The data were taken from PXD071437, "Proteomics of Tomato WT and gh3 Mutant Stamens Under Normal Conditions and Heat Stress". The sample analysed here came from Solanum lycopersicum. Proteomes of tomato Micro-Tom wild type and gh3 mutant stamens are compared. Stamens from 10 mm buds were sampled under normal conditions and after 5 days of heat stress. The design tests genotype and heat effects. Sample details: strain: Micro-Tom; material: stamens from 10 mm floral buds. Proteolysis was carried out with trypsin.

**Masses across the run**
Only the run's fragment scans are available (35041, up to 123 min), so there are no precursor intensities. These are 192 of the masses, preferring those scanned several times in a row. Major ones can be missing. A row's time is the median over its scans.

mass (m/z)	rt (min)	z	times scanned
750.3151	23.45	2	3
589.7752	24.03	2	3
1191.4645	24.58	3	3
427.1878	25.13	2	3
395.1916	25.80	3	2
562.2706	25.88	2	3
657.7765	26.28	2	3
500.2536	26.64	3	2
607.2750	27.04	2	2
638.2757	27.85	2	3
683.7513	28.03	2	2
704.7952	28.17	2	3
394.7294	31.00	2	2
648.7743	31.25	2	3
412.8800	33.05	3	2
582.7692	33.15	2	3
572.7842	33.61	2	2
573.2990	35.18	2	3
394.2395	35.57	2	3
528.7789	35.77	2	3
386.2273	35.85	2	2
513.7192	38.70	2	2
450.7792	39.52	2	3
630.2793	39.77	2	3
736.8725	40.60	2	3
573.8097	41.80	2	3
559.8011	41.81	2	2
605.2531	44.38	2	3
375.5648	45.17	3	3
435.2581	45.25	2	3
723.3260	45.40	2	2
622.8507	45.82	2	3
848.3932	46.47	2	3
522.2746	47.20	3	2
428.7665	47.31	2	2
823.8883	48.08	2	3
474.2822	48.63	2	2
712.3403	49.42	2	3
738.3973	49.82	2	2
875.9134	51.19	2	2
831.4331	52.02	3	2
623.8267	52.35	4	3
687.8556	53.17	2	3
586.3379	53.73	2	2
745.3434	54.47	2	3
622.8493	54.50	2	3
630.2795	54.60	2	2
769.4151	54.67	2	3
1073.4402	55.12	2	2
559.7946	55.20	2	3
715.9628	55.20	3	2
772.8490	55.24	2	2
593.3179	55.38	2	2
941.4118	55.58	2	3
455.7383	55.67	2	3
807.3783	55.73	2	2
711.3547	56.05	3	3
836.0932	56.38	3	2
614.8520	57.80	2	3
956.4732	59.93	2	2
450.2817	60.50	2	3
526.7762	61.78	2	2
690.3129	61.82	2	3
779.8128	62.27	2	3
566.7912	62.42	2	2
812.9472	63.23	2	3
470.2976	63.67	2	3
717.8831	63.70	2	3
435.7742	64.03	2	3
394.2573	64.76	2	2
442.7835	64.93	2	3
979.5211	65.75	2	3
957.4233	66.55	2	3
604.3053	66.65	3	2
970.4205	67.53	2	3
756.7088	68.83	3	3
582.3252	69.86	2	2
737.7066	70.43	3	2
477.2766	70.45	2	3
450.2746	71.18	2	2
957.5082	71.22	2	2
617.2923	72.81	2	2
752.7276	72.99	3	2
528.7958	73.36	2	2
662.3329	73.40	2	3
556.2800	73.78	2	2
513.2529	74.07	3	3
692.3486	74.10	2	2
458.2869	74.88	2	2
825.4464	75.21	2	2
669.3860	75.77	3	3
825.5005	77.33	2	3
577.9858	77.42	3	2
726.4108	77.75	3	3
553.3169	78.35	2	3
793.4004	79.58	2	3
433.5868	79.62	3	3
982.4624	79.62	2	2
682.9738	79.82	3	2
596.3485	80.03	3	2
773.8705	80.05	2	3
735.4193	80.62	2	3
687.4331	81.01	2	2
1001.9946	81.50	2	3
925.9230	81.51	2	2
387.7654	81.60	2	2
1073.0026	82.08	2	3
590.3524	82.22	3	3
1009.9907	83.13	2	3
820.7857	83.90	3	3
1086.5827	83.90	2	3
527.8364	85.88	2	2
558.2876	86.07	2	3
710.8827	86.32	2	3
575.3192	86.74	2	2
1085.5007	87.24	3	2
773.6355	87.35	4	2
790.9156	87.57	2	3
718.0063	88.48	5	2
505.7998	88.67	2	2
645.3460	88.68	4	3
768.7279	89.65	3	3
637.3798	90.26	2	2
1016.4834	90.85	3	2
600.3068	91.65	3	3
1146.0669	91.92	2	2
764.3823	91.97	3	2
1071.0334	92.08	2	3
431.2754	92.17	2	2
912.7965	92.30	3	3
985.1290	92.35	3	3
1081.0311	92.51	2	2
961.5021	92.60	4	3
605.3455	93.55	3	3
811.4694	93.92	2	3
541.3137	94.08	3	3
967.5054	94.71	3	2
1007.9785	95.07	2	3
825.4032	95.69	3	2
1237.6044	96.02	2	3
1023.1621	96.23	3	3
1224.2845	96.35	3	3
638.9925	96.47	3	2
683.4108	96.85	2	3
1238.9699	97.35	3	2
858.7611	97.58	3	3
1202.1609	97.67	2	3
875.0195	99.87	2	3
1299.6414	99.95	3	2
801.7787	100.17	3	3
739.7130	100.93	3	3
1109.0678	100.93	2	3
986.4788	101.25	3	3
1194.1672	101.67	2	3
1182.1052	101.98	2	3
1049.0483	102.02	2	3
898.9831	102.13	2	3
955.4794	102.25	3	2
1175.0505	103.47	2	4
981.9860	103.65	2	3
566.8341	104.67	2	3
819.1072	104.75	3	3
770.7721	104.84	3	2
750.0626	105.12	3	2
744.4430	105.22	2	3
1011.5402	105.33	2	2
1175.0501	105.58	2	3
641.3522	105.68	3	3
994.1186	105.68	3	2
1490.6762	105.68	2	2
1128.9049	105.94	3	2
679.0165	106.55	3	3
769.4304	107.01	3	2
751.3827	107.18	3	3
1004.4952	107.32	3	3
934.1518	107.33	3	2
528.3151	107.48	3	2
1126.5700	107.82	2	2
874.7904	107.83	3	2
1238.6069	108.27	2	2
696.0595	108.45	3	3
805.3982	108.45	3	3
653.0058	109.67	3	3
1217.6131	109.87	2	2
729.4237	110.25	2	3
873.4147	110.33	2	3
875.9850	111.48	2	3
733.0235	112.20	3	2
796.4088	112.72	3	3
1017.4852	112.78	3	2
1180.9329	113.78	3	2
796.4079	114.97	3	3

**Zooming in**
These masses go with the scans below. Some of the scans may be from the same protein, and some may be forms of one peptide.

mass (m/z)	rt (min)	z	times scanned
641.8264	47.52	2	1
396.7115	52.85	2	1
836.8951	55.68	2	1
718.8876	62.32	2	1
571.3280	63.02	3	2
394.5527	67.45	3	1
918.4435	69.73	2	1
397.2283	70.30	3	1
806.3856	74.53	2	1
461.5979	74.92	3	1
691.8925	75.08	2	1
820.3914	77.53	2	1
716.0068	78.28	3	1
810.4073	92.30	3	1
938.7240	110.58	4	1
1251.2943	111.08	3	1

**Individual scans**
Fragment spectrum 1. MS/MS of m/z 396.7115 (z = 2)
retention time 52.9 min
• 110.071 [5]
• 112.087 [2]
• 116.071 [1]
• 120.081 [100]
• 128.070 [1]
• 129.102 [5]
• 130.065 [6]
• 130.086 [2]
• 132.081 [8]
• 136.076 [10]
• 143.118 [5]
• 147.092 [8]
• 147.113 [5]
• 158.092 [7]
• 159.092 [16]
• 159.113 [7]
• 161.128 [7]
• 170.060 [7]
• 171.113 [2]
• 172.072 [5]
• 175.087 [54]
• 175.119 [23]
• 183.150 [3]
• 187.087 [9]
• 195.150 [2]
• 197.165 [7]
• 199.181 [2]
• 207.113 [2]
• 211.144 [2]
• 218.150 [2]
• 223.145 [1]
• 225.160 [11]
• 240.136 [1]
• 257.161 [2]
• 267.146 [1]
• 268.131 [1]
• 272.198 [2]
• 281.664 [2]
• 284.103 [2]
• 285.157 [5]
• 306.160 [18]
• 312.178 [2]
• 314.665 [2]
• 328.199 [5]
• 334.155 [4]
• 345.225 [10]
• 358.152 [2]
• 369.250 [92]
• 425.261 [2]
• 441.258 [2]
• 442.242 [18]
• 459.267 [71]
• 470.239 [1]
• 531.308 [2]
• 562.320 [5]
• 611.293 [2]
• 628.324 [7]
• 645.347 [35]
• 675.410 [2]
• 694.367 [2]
Assignments: no ion series assigned
Leading candidate: unknown

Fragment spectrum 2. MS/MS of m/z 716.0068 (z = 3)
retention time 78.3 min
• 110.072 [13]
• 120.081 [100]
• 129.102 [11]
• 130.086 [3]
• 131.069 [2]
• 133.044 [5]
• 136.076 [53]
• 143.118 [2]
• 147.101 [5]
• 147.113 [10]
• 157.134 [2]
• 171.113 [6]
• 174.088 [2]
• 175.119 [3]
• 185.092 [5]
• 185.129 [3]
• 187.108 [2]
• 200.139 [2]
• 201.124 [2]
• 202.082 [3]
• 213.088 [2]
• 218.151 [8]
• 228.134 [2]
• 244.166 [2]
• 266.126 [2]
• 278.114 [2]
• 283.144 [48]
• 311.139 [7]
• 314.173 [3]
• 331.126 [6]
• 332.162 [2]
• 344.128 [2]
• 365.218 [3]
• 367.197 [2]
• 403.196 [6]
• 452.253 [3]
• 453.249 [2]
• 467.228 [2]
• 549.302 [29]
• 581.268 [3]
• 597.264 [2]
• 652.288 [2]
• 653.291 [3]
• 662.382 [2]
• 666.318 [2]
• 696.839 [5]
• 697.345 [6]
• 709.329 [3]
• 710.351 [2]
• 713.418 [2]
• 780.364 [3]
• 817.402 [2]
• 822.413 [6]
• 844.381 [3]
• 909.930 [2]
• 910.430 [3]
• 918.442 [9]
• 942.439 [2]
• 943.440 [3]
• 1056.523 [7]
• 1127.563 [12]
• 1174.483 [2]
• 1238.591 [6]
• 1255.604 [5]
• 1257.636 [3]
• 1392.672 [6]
Assignments: 110.072 -> Imm-H, 120.081 -> Imm-F, 129.102 -> y1-H2O, 130.086 -> y1-NH3, 133.044 -> Imm-C(cam), 136.076 -> Imm-Y, 147.113 -> y1, 174.088 -> int NS-CO, 185.092 -> int PS, 200.139 -> y2-H2O, 201.124 -> y2-NH3, 202.082 -> int NS, 218.151 -> y2, 266.126 -> int HQ, 278.114 -> int YN, 283.144 -> a2, 311.139 -> b2, 331.126 -> int NSE, 332.162 -> int PSF, 365.218 -> y3, 403.196 -> y7-NH3^2+, 452.253 -> y4, 467.228 -> int SEIH, 549.302 -> y5, 662.382 -> y6, 696.839 -> y12^2+, 697.345 -> y12^2+ 13C, 822.413 -> y7, 909.930 -> y16-NH3^2+, 910.430 -> y16-NH3^2+ 13C, 918.442 -> y16^2+, 1056.523 -> y9, 1127.563 -> y10, 1238.591 -> y11-NH3, 1255.604 -> y11, 1392.672 -> y12
Leading candidate: FYNSEIHQASFC[Carbamidomethyl]LPSFAK (0.99)
Source protein: Spermidine synthase (SPDSYN, Q9ZS45)

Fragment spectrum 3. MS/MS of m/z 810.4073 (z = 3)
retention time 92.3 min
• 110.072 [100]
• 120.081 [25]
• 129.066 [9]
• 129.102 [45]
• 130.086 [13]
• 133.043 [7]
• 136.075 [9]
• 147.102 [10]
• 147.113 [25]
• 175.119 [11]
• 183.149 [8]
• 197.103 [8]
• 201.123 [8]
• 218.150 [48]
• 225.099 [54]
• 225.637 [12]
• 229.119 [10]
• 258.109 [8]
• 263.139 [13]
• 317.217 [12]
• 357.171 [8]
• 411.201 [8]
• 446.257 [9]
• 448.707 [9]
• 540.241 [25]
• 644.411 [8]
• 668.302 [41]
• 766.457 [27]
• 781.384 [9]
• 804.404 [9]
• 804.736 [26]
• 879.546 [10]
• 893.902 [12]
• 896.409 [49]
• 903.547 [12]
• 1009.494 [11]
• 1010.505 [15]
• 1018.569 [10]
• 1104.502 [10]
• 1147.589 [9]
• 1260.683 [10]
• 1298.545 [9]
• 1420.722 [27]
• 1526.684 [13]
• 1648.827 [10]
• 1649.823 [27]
Assignments: 110.072 -> Imm-H, 129.102 -> y1-H2O, 130.086 -> y1-NH3, 133.043 -> Imm-C(cam), 147.113 -> y1, 197.103 -> a2, 201.123 -> y2-NH3, 218.150 -> y2, 225.099 -> b2, 229.119 -> int VE, 258.109 -> int EQ, 317.217 -> y3, 411.201 -> b4, 446.257 -> y4, 448.707 -> b8^2+, 540.241 -> b5, 668.302 -> b6, 781.384 -> b7, 804.404 -> prec-H2O^3+, 804.736 -> prec-NH3^3+, 896.409 -> b8, 903.547 -> y8, 1009.494 -> b9, 1018.569 -> y9, 1260.683 -> y11, 1298.545 -> b11, 1420.722 -> y12, 1526.684 -> b13, 1648.827 -> y14
Leading candidate: HSSVEQIDIC[Carbamidomethyl]EIDKMVVEVAK (0.99)
Source protein: Spermidine synthase (SPDSYN, Q9ZS45)

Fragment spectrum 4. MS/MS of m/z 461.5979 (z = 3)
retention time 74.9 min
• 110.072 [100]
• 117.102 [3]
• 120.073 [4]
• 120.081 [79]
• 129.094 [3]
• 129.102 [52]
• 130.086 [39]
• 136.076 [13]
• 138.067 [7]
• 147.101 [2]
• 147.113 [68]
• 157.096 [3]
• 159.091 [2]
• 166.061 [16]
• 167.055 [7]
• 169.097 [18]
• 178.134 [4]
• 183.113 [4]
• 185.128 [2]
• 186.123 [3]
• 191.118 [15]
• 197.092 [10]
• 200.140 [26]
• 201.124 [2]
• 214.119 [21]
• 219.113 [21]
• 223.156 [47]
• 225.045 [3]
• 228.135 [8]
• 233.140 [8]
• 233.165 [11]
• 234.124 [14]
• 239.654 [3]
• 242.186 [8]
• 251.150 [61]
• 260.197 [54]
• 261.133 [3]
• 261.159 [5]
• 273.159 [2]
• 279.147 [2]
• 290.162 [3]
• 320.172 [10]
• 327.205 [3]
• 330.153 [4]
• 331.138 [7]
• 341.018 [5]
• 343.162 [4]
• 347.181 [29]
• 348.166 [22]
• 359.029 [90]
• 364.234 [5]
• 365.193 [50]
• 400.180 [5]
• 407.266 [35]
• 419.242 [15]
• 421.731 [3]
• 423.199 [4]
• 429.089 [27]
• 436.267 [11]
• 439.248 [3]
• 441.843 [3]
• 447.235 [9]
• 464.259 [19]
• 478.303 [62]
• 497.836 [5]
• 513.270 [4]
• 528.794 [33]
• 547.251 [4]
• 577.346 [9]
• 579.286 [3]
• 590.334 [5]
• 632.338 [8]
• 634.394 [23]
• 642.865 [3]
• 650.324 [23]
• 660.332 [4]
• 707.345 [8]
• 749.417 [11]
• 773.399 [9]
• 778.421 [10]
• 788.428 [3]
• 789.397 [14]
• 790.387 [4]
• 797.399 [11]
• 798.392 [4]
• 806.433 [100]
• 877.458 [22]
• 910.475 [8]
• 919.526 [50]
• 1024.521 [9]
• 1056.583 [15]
Assignments: 110.072 -> Imm-H, 120.081 -> Imm-F, 129.102 -> y1-H2O, 130.086 -> y1-NH3, 147.113 -> y1, 157.096 -> int GV, 186.123 -> a2, 191.118 -> int AF-CO, 197.092 -> b2-NH3, 200.140 -> int NL-CO, 214.119 -> b2, 219.113 -> int AF, 223.156 -> int LH-CO, 228.135 -> int NL, 233.165 -> int FL-CO, 239.654 -> y4^2+, 242.186 -> y2-H2O, 251.150 -> int LH, 260.197 -> y2, 261.159 -> int FL, 327.205 -> b3, 343.162 -> int IGDG, 364.234 -> int LHI, 365.193 -> int NLH, 407.266 -> y3, 423.199 -> int HIGD, 436.267 -> a4, 447.235 -> b4-NH3, 464.259 -> b4, 478.303 -> y4, 528.794 -> y10^2+, 577.346 -> b5, 634.394 -> y6, 749.417 -> y7, 788.428 -> y8-H2O, 789.397 -> b8-NH3, 806.433 -> y8, 919.526 -> y9, 1056.583 -> y10
Leading candidate: VNLHIGDGVAFLK (0.99)
Source protein: Spermidine synthase (SPDSYN, Q9ZS45)

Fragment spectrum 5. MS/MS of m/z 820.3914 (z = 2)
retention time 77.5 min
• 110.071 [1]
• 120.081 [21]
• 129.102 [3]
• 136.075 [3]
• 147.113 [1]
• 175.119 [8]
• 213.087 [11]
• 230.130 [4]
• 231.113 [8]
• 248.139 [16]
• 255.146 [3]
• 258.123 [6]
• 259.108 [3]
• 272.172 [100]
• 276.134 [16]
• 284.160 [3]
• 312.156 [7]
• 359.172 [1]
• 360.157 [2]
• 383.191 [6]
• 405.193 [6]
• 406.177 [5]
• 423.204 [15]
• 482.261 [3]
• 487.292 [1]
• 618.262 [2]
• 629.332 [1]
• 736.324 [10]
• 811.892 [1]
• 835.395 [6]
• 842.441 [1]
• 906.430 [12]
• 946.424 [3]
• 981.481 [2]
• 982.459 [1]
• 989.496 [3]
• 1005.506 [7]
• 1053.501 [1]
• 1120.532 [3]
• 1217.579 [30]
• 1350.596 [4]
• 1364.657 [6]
Assignments: 120.081 -> Imm-F, 136.075 -> Imm-Y, 175.119 -> y1, 213.087 -> int PD, 248.139 -> a2, 255.146 -> y2-NH3, 258.123 -> b2-H2O, 259.108 -> b2-NH3, 272.172 -> y2, 276.134 -> b2, 312.156 -> int PDV, 360.157 -> int FPD, 383.191 -> int PDVA, 405.193 -> b3-H2O, 406.177 -> b3-NH3, 423.204 -> b3, 482.261 -> int PDVAV, 618.262 -> b5-NH3, 736.324 -> y6, 835.395 -> y7, 906.430 -> y8, 1005.506 -> y9, 1120.532 -> y10, 1217.579 -> y11, 1350.596 -> b12-H2O, 1364.657 -> y12
Leading candidate: QFFPDVAVGYEDPR (0.99)
Source protein: Spermidine synthase (SPDSYN, Q9ZS45)

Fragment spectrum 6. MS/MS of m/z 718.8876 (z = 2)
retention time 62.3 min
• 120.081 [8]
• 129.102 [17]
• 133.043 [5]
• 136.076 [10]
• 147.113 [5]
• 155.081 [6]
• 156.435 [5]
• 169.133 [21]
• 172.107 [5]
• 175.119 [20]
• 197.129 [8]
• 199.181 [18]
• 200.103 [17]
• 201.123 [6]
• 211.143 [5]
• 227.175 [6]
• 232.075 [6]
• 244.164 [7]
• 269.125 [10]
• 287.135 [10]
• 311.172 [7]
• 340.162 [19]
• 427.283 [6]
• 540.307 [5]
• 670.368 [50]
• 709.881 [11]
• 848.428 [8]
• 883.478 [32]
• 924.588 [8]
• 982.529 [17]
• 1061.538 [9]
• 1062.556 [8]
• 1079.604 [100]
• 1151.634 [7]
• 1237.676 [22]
Assignments: 155.081 -> int PG, 169.133 -> int PV-CO, 172.107 -> a2, 175.119 -> y1, 197.129 -> int PV, 200.103 -> b2, 211.143 -> int PL, 269.125 -> b3-H2O, 287.135 -> b3, 311.172 -> int PVGG, 340.162 -> b4-H2O, 540.307 -> y11^2+, 670.368 -> y6, 709.881 -> prec-H2O^2+, 883.478 -> y9, 1079.604 -> y11, 1237.676 -> y13
Leading candidate: QASAPVGGVPGMPLR (0.90)
Source protein: Phospholipase D (LOC101260675, A0A3Q7ERM2)

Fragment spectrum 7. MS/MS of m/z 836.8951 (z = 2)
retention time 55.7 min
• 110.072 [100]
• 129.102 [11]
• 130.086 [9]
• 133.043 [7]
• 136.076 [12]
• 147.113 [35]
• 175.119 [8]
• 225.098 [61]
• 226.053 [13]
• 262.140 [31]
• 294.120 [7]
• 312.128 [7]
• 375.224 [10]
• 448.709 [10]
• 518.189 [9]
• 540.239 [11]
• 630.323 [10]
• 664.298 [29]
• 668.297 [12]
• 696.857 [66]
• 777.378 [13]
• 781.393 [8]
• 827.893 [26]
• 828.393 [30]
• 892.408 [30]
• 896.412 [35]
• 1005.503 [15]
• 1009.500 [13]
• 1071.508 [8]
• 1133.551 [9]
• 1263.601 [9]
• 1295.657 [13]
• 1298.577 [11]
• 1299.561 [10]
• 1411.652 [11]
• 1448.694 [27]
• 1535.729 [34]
Compared with scan 3, this peptide measures about 756.42 Da lighter. Shared peaks include scan 3's b2, b5, b6, b8, b8^2+, b9 and y1. Shifted by that mass: scan 3's y9 to 262.140 (y2 here), y12 to 664.298 (y5 here), y14 to 892.408 (y7 here).
Assignments: 110.072 -> Imm-H, 129.102 -> y1-H2O, 130.086 -> y1-NH3, 133.043 -> Imm-C(cam), 147.113 -> y1, 225.098 -> b2, 262.140 -> y2, 294.120 -> b3-H2O, 312.128 -> b3, 375.224 -> y3, 448.709 -> b8^2+, 518.189 -> int DIC[Carbamidomethyl]E, 540.239 -> b5, 664.298 -> y5, 668.297 -> b6, 777.378 -> y6, 827.893 -> prec-H2O^2+, 828.393 -> prec-H2O^2+ 13C, 892.408 -> y7, 896.412 -> b8, 1009.500 -> b9, 1133.551 -> y9, 1298.577 -> b11, 1411.652 -> b12, 1448.694 -> y12, 1535.729 -> y13
Leading candidate: HSSVEQIDIC[Carbamidomethyl]EIDK (0.99)
Source protein: Spermidine synthase (SPDSYN, Q9ZS45)

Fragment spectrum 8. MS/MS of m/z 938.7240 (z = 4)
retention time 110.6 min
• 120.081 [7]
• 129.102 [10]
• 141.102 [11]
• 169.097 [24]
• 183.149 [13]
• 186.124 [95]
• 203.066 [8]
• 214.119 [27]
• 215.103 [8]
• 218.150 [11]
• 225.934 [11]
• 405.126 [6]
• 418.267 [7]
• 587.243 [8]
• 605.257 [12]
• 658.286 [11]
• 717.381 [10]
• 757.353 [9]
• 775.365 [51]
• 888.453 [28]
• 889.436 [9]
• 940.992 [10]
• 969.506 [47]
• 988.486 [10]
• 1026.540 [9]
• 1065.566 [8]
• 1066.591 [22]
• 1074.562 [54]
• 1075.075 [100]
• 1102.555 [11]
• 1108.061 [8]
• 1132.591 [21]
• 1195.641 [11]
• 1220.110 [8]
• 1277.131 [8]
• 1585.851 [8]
Assignments: 120.081 -> Imm-F, 129.102 -> y1-H2O, 141.102 -> int PA-CO, 169.097 -> int PA, 186.124 -> a2, 203.066 -> int DS, 214.119 -> b2, 215.103 -> int VD, 218.150 -> y2, 405.126 -> int DSSD, 418.267 -> y4, 605.257 -> int PAGTYD, 940.992 -> y16^2+, 969.506 -> y17^2+, 988.486 -> b10, 1065.566 -> y19-H2O^2+, 1066.591 -> y9, 1074.562 -> y19^2+, 1195.641 -> y10
Leading candidate: NVPAGTYDAVIVDSSDPIGPAQELFEKPFFESIAK (0.90)
Source protein: Spermidine synthase (SPDSYN, Q9ZS45)

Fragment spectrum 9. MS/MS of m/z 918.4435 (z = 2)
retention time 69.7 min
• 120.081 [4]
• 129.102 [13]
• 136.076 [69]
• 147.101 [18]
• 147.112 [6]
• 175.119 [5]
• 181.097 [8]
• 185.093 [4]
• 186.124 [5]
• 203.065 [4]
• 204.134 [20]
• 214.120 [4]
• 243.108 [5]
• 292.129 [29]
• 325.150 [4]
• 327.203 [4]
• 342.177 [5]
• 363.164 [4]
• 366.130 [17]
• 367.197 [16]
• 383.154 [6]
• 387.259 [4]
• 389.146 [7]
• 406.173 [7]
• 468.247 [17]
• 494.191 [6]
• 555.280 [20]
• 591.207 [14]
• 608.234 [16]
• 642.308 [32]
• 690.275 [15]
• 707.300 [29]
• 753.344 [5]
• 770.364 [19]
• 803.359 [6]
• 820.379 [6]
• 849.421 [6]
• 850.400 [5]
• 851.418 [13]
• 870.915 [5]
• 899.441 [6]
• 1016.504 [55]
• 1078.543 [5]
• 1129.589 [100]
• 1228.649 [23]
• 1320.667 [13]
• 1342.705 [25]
Assignments: 120.081 -> Imm-F, 129.102 -> y1-H2O, 136.076 -> Imm-Y, 147.112 -> y1, 186.124 -> y2-H2O, 203.065 -> b2, 204.134 -> y2, 214.120 -> int NV, 243.108 -> int QN, 292.129 -> int YQ, 327.203 -> int NVL, 342.177 -> int QNV, 363.164 -> int FQS, 366.130 -> b3, 367.197 -> y3, 406.173 -> int YQN, 468.247 -> y4, 494.191 -> b4, 555.280 -> y5, 591.207 -> b5-NH3, 608.234 -> b5, 642.308 -> y6, 690.275 -> b6-NH3, 707.300 -> b6, 753.344 -> y7-NH3, 770.364 -> y7, 803.359 -> b7-NH3, 820.379 -> b7, 899.441 -> y8-H2O, 1016.504 -> y9, 1129.589 -> y10, 1228.649 -> y11, 1342.705 -> y12
Leading candidate: SDYQNVLVFQSSTYGK (0.99)
Source protein: Spermidine synthase (SPDSYN, Q9ZS45)

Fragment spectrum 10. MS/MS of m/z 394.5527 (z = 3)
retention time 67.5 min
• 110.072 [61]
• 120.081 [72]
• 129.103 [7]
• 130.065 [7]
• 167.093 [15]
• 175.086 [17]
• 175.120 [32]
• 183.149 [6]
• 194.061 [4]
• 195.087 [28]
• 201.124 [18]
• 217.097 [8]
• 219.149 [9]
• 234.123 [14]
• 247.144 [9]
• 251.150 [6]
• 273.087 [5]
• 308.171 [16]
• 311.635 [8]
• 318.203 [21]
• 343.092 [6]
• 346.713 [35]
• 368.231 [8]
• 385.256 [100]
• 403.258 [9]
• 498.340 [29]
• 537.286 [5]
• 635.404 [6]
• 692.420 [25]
Assignments: 110.072 -> Imm-H, 120.081 -> Imm-F, 167.093 -> int GH-CO, 175.120 -> y1, 195.087 -> int GH, 234.123 -> a2, 251.150 -> int HI, 308.171 -> int IGH, 318.203 -> y5^2+, 346.713 -> y6^2+, 368.231 -> y3-NH3, 385.256 -> y3, 403.258 -> y7^2+, 498.340 -> y4, 635.404 -> y5, 692.420 -> y6
Leading candidate: NFDIGHIPLR (0.99)
Source protein: Methionine aminopeptidase 2 (A0A3Q7E884)

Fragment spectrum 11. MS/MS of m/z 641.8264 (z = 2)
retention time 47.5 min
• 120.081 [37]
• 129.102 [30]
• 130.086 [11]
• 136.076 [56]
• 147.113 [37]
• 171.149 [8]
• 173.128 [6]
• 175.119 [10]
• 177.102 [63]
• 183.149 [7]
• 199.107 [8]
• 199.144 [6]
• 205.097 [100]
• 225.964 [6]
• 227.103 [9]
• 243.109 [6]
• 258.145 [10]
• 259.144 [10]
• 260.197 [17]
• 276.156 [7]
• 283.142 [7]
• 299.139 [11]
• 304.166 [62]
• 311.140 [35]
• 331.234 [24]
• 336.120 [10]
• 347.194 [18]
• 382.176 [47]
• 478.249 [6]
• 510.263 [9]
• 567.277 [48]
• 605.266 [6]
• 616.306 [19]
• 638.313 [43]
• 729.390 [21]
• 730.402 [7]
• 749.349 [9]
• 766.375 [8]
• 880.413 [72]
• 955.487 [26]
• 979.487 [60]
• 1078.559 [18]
Assignments: 120.081 -> Imm-F, 129.102 -> y1-H2O, 130.086 -> y1-NH3, 136.076 -> Imm-Y, 147.113 -> y1, 171.149 -> int VV-CO, 177.102 -> a2, 199.144 -> int VV, 205.097 -> b2, 243.109 -> int NQ, 258.145 -> y2-H2O, 276.156 -> y2, 304.166 -> b3, 347.194 -> y3, 510.263 -> y4, 567.277 -> y5, 638.313 -> y6, 749.349 -> y7-NH3, 766.375 -> y7, 880.413 -> y8, 979.487 -> y9, 1078.559 -> y10
Leading candidate: GFVVNQAGYAEK (0.99)
Source protein: PX domain-containing protein (LOC101262726, A0A3Q7GRM8)

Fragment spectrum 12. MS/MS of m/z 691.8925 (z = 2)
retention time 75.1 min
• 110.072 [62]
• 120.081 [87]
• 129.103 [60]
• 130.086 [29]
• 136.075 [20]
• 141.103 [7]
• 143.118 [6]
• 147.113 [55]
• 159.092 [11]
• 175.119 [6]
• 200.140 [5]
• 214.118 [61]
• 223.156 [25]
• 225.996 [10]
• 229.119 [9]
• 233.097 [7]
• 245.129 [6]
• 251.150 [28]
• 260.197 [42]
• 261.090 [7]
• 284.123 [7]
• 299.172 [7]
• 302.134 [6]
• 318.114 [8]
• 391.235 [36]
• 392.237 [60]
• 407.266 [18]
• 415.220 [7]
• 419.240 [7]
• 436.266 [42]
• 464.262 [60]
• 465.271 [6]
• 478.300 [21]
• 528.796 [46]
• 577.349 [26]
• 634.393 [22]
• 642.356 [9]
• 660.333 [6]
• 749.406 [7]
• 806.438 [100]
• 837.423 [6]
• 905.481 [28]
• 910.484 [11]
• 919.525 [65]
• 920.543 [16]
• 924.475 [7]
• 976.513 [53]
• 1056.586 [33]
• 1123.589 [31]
Same neutral mass as scan 4, at another charge and at about the same time. The peaks in common include scan 4's y2, y3, y4, y6, y8, y9, y10 and y10^2+.
Assignments: 110.072 -> Imm-H, 120.081 -> Imm-F, 129.103 -> y1-H2O, 130.086 -> y1-NH3, 147.113 -> y1, 214.118 -> b2, 223.156 -> int LH-CO, 251.150 -> int LH, 260.197 -> y2, 407.266 -> y3, 436.266 -> a4, 464.262 -> b4, 478.300 -> y4, 528.796 -> y10^2+, 577.349 -> b5, 634.393 -> y6, 642.356 -> y12^2+, 806.438 -> y8, 905.481 -> b9, 919.525 -> y9, 976.513 -> b10, 1056.586 -> y10, 1123.589 -> b11
Leading candidate: VNLHIGDGVAFLK (0.99)
Source protein: Spermidine synthase (SPDSYN, Q9ZS45)

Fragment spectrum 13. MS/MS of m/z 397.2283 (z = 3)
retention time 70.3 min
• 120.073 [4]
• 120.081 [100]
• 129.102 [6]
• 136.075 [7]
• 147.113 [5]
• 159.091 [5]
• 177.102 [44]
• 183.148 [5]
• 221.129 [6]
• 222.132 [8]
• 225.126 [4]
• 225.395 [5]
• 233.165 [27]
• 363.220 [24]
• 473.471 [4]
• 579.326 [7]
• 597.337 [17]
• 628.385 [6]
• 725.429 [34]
Assignments: 120.081 -> Imm-F, 129.102 -> y1-H2O, 147.113 -> y1, 177.102 -> a2, 363.220 -> y6^2+, 579.326 -> int PIRPD, 628.385 -> y5, 725.429 -> y6
Leading candidate: GFFIPIRPDK (0.65)
Source protein: PX domain-containing protein (LOC101262726, A0A3Q7GRM8), if the peptide is right

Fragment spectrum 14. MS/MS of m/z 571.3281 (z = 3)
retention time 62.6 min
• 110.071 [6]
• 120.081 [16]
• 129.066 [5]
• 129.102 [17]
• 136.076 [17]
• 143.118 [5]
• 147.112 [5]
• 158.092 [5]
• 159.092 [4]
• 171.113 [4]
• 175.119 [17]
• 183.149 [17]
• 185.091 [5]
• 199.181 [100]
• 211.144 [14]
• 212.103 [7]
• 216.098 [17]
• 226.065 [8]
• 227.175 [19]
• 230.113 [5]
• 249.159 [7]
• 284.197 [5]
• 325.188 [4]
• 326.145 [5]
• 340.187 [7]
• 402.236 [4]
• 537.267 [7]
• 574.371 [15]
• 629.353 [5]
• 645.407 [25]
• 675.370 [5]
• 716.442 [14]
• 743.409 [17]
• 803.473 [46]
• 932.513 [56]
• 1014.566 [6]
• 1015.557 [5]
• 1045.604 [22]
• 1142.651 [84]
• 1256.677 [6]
Assignments: no ion series assigned
Leading candidate: no peptide assigned

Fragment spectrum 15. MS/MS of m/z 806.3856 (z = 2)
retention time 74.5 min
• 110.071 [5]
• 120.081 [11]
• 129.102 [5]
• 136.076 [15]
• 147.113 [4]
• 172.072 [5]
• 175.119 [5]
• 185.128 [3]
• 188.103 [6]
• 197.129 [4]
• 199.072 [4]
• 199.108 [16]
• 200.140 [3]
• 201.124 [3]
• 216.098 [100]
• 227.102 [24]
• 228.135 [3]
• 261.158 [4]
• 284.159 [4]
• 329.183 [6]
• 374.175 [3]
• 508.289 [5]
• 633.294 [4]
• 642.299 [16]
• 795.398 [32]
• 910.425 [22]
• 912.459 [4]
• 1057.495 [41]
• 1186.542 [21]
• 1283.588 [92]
Assignments: 120.081 -> Imm-F, 175.119 -> y1, 188.103 -> a2, 199.072 -> b2-NH3, 199.108 -> int PE-CO, 200.140 -> int NL-CO, 216.098 -> b2, 227.102 -> int PE, 228.135 -> int NL, 329.183 -> b3, 508.289 -> y4, 633.294 -> y11-H2O^2+, 642.299 -> y11^2+, 795.398 -> y7, 910.425 -> y8, 1057.495 -> y9, 1186.542 -> y10, 1283.588 -> y11
Leading candidate: TNLPEFDGTEFSVR (0.99)
Source protein: PX domain-containing protein (LOC101262726, A0A3Q7GRM8)

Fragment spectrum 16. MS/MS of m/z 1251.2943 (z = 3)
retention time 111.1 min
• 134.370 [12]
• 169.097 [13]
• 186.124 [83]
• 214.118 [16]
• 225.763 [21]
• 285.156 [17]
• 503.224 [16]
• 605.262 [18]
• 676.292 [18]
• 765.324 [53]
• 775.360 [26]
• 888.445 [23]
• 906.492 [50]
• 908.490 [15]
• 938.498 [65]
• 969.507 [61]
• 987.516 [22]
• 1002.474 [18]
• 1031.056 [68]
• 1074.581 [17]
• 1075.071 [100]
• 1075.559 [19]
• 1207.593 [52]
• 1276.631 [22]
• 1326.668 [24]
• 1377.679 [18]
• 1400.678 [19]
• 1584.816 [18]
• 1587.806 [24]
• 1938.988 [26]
Same neutral mass as scan 8, in a different charge state. The peaks in common include scan 8's b2, y17^2+ and y19^2+.
Assignments: 186.124 -> a2, 214.118 -> b2, 938.498 -> y8, 969.507 -> y17^2+, 1074.581 -> y19^2+, 1276.631 -> y23^2+, 1584.816 -> y13
Leading candidate: NVPAGTYDAVIVDSSDPIGPAQELFEKPFFESIAK (0.60)
Source protein: Spermidine synthase (SPDSYN, Q9ZS45), if the peptide is right

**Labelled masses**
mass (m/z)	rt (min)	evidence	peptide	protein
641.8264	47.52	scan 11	GFVVNQAGYAEK	PX domain-containing protein (A0A3Q7GRM8)
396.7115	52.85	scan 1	unassigned	-
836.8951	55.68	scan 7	HSSVEQIDIC[Carbamidomethyl]EIDK	SPDSYN
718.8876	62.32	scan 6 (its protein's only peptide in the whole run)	QASAPVGGVPGMPLR	Phospholipase D (A0A3Q7ERM2) (rests on one peptide)
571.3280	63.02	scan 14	unassigned	-
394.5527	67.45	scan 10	NFDIGHIPLR	Methionine aminopeptidase 2 (A0A3Q7E884)
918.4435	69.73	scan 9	SDYQNVLVFQSSTYGK	SPDSYN
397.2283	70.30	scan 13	GFFIPIRPDK (uncertain)	PX domain-containing protein (A0A3Q7GRM8), if the peptide is right
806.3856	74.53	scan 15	TNLPEFDGTEFSVR	PX domain-containing protein (A0A3Q7GRM8)
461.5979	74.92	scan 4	VNLHIGDGVAFLK	SPDSYN
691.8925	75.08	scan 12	VNLHIGDGVAFLK	SPDSYN
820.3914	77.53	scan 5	QFFPDVAVGYEDPR	SPDSYN
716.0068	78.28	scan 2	FYNSEIHQASFC[Carbamidomethyl]LPSFAK	SPDSYN
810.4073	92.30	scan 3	HSSVEQIDIC[Carbamidomethyl]EIDKMVVEVAK	SPDSYN
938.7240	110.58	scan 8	NVPAGTYDAVIVDSSDPIGPAQELFEKPFFESIAK	SPDSYN
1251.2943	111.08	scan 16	NVPAGTYDAVIVDSSDPIGPAQELFEKPFFESIAK (uncertain)	SPDSYN, if the peptide is right

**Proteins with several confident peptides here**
- Scans 2, 3, 4, 5, 7, 8, 9 and 12: 7 peptides of Spermidine synthase (SPDSYN, Q9ZS45). These scans cover residues 80-95, 148-230 and 317-334 of its 342 residues. Scan 16 may belong here too.
- Scans 11 and 15: 2 peptides of PX domain-containing protein (LOC101262726, A0A3Q7GRM8). These scans cover residues 142-155 and 510-521 of its 541 residues. Scan 13 may belong here too.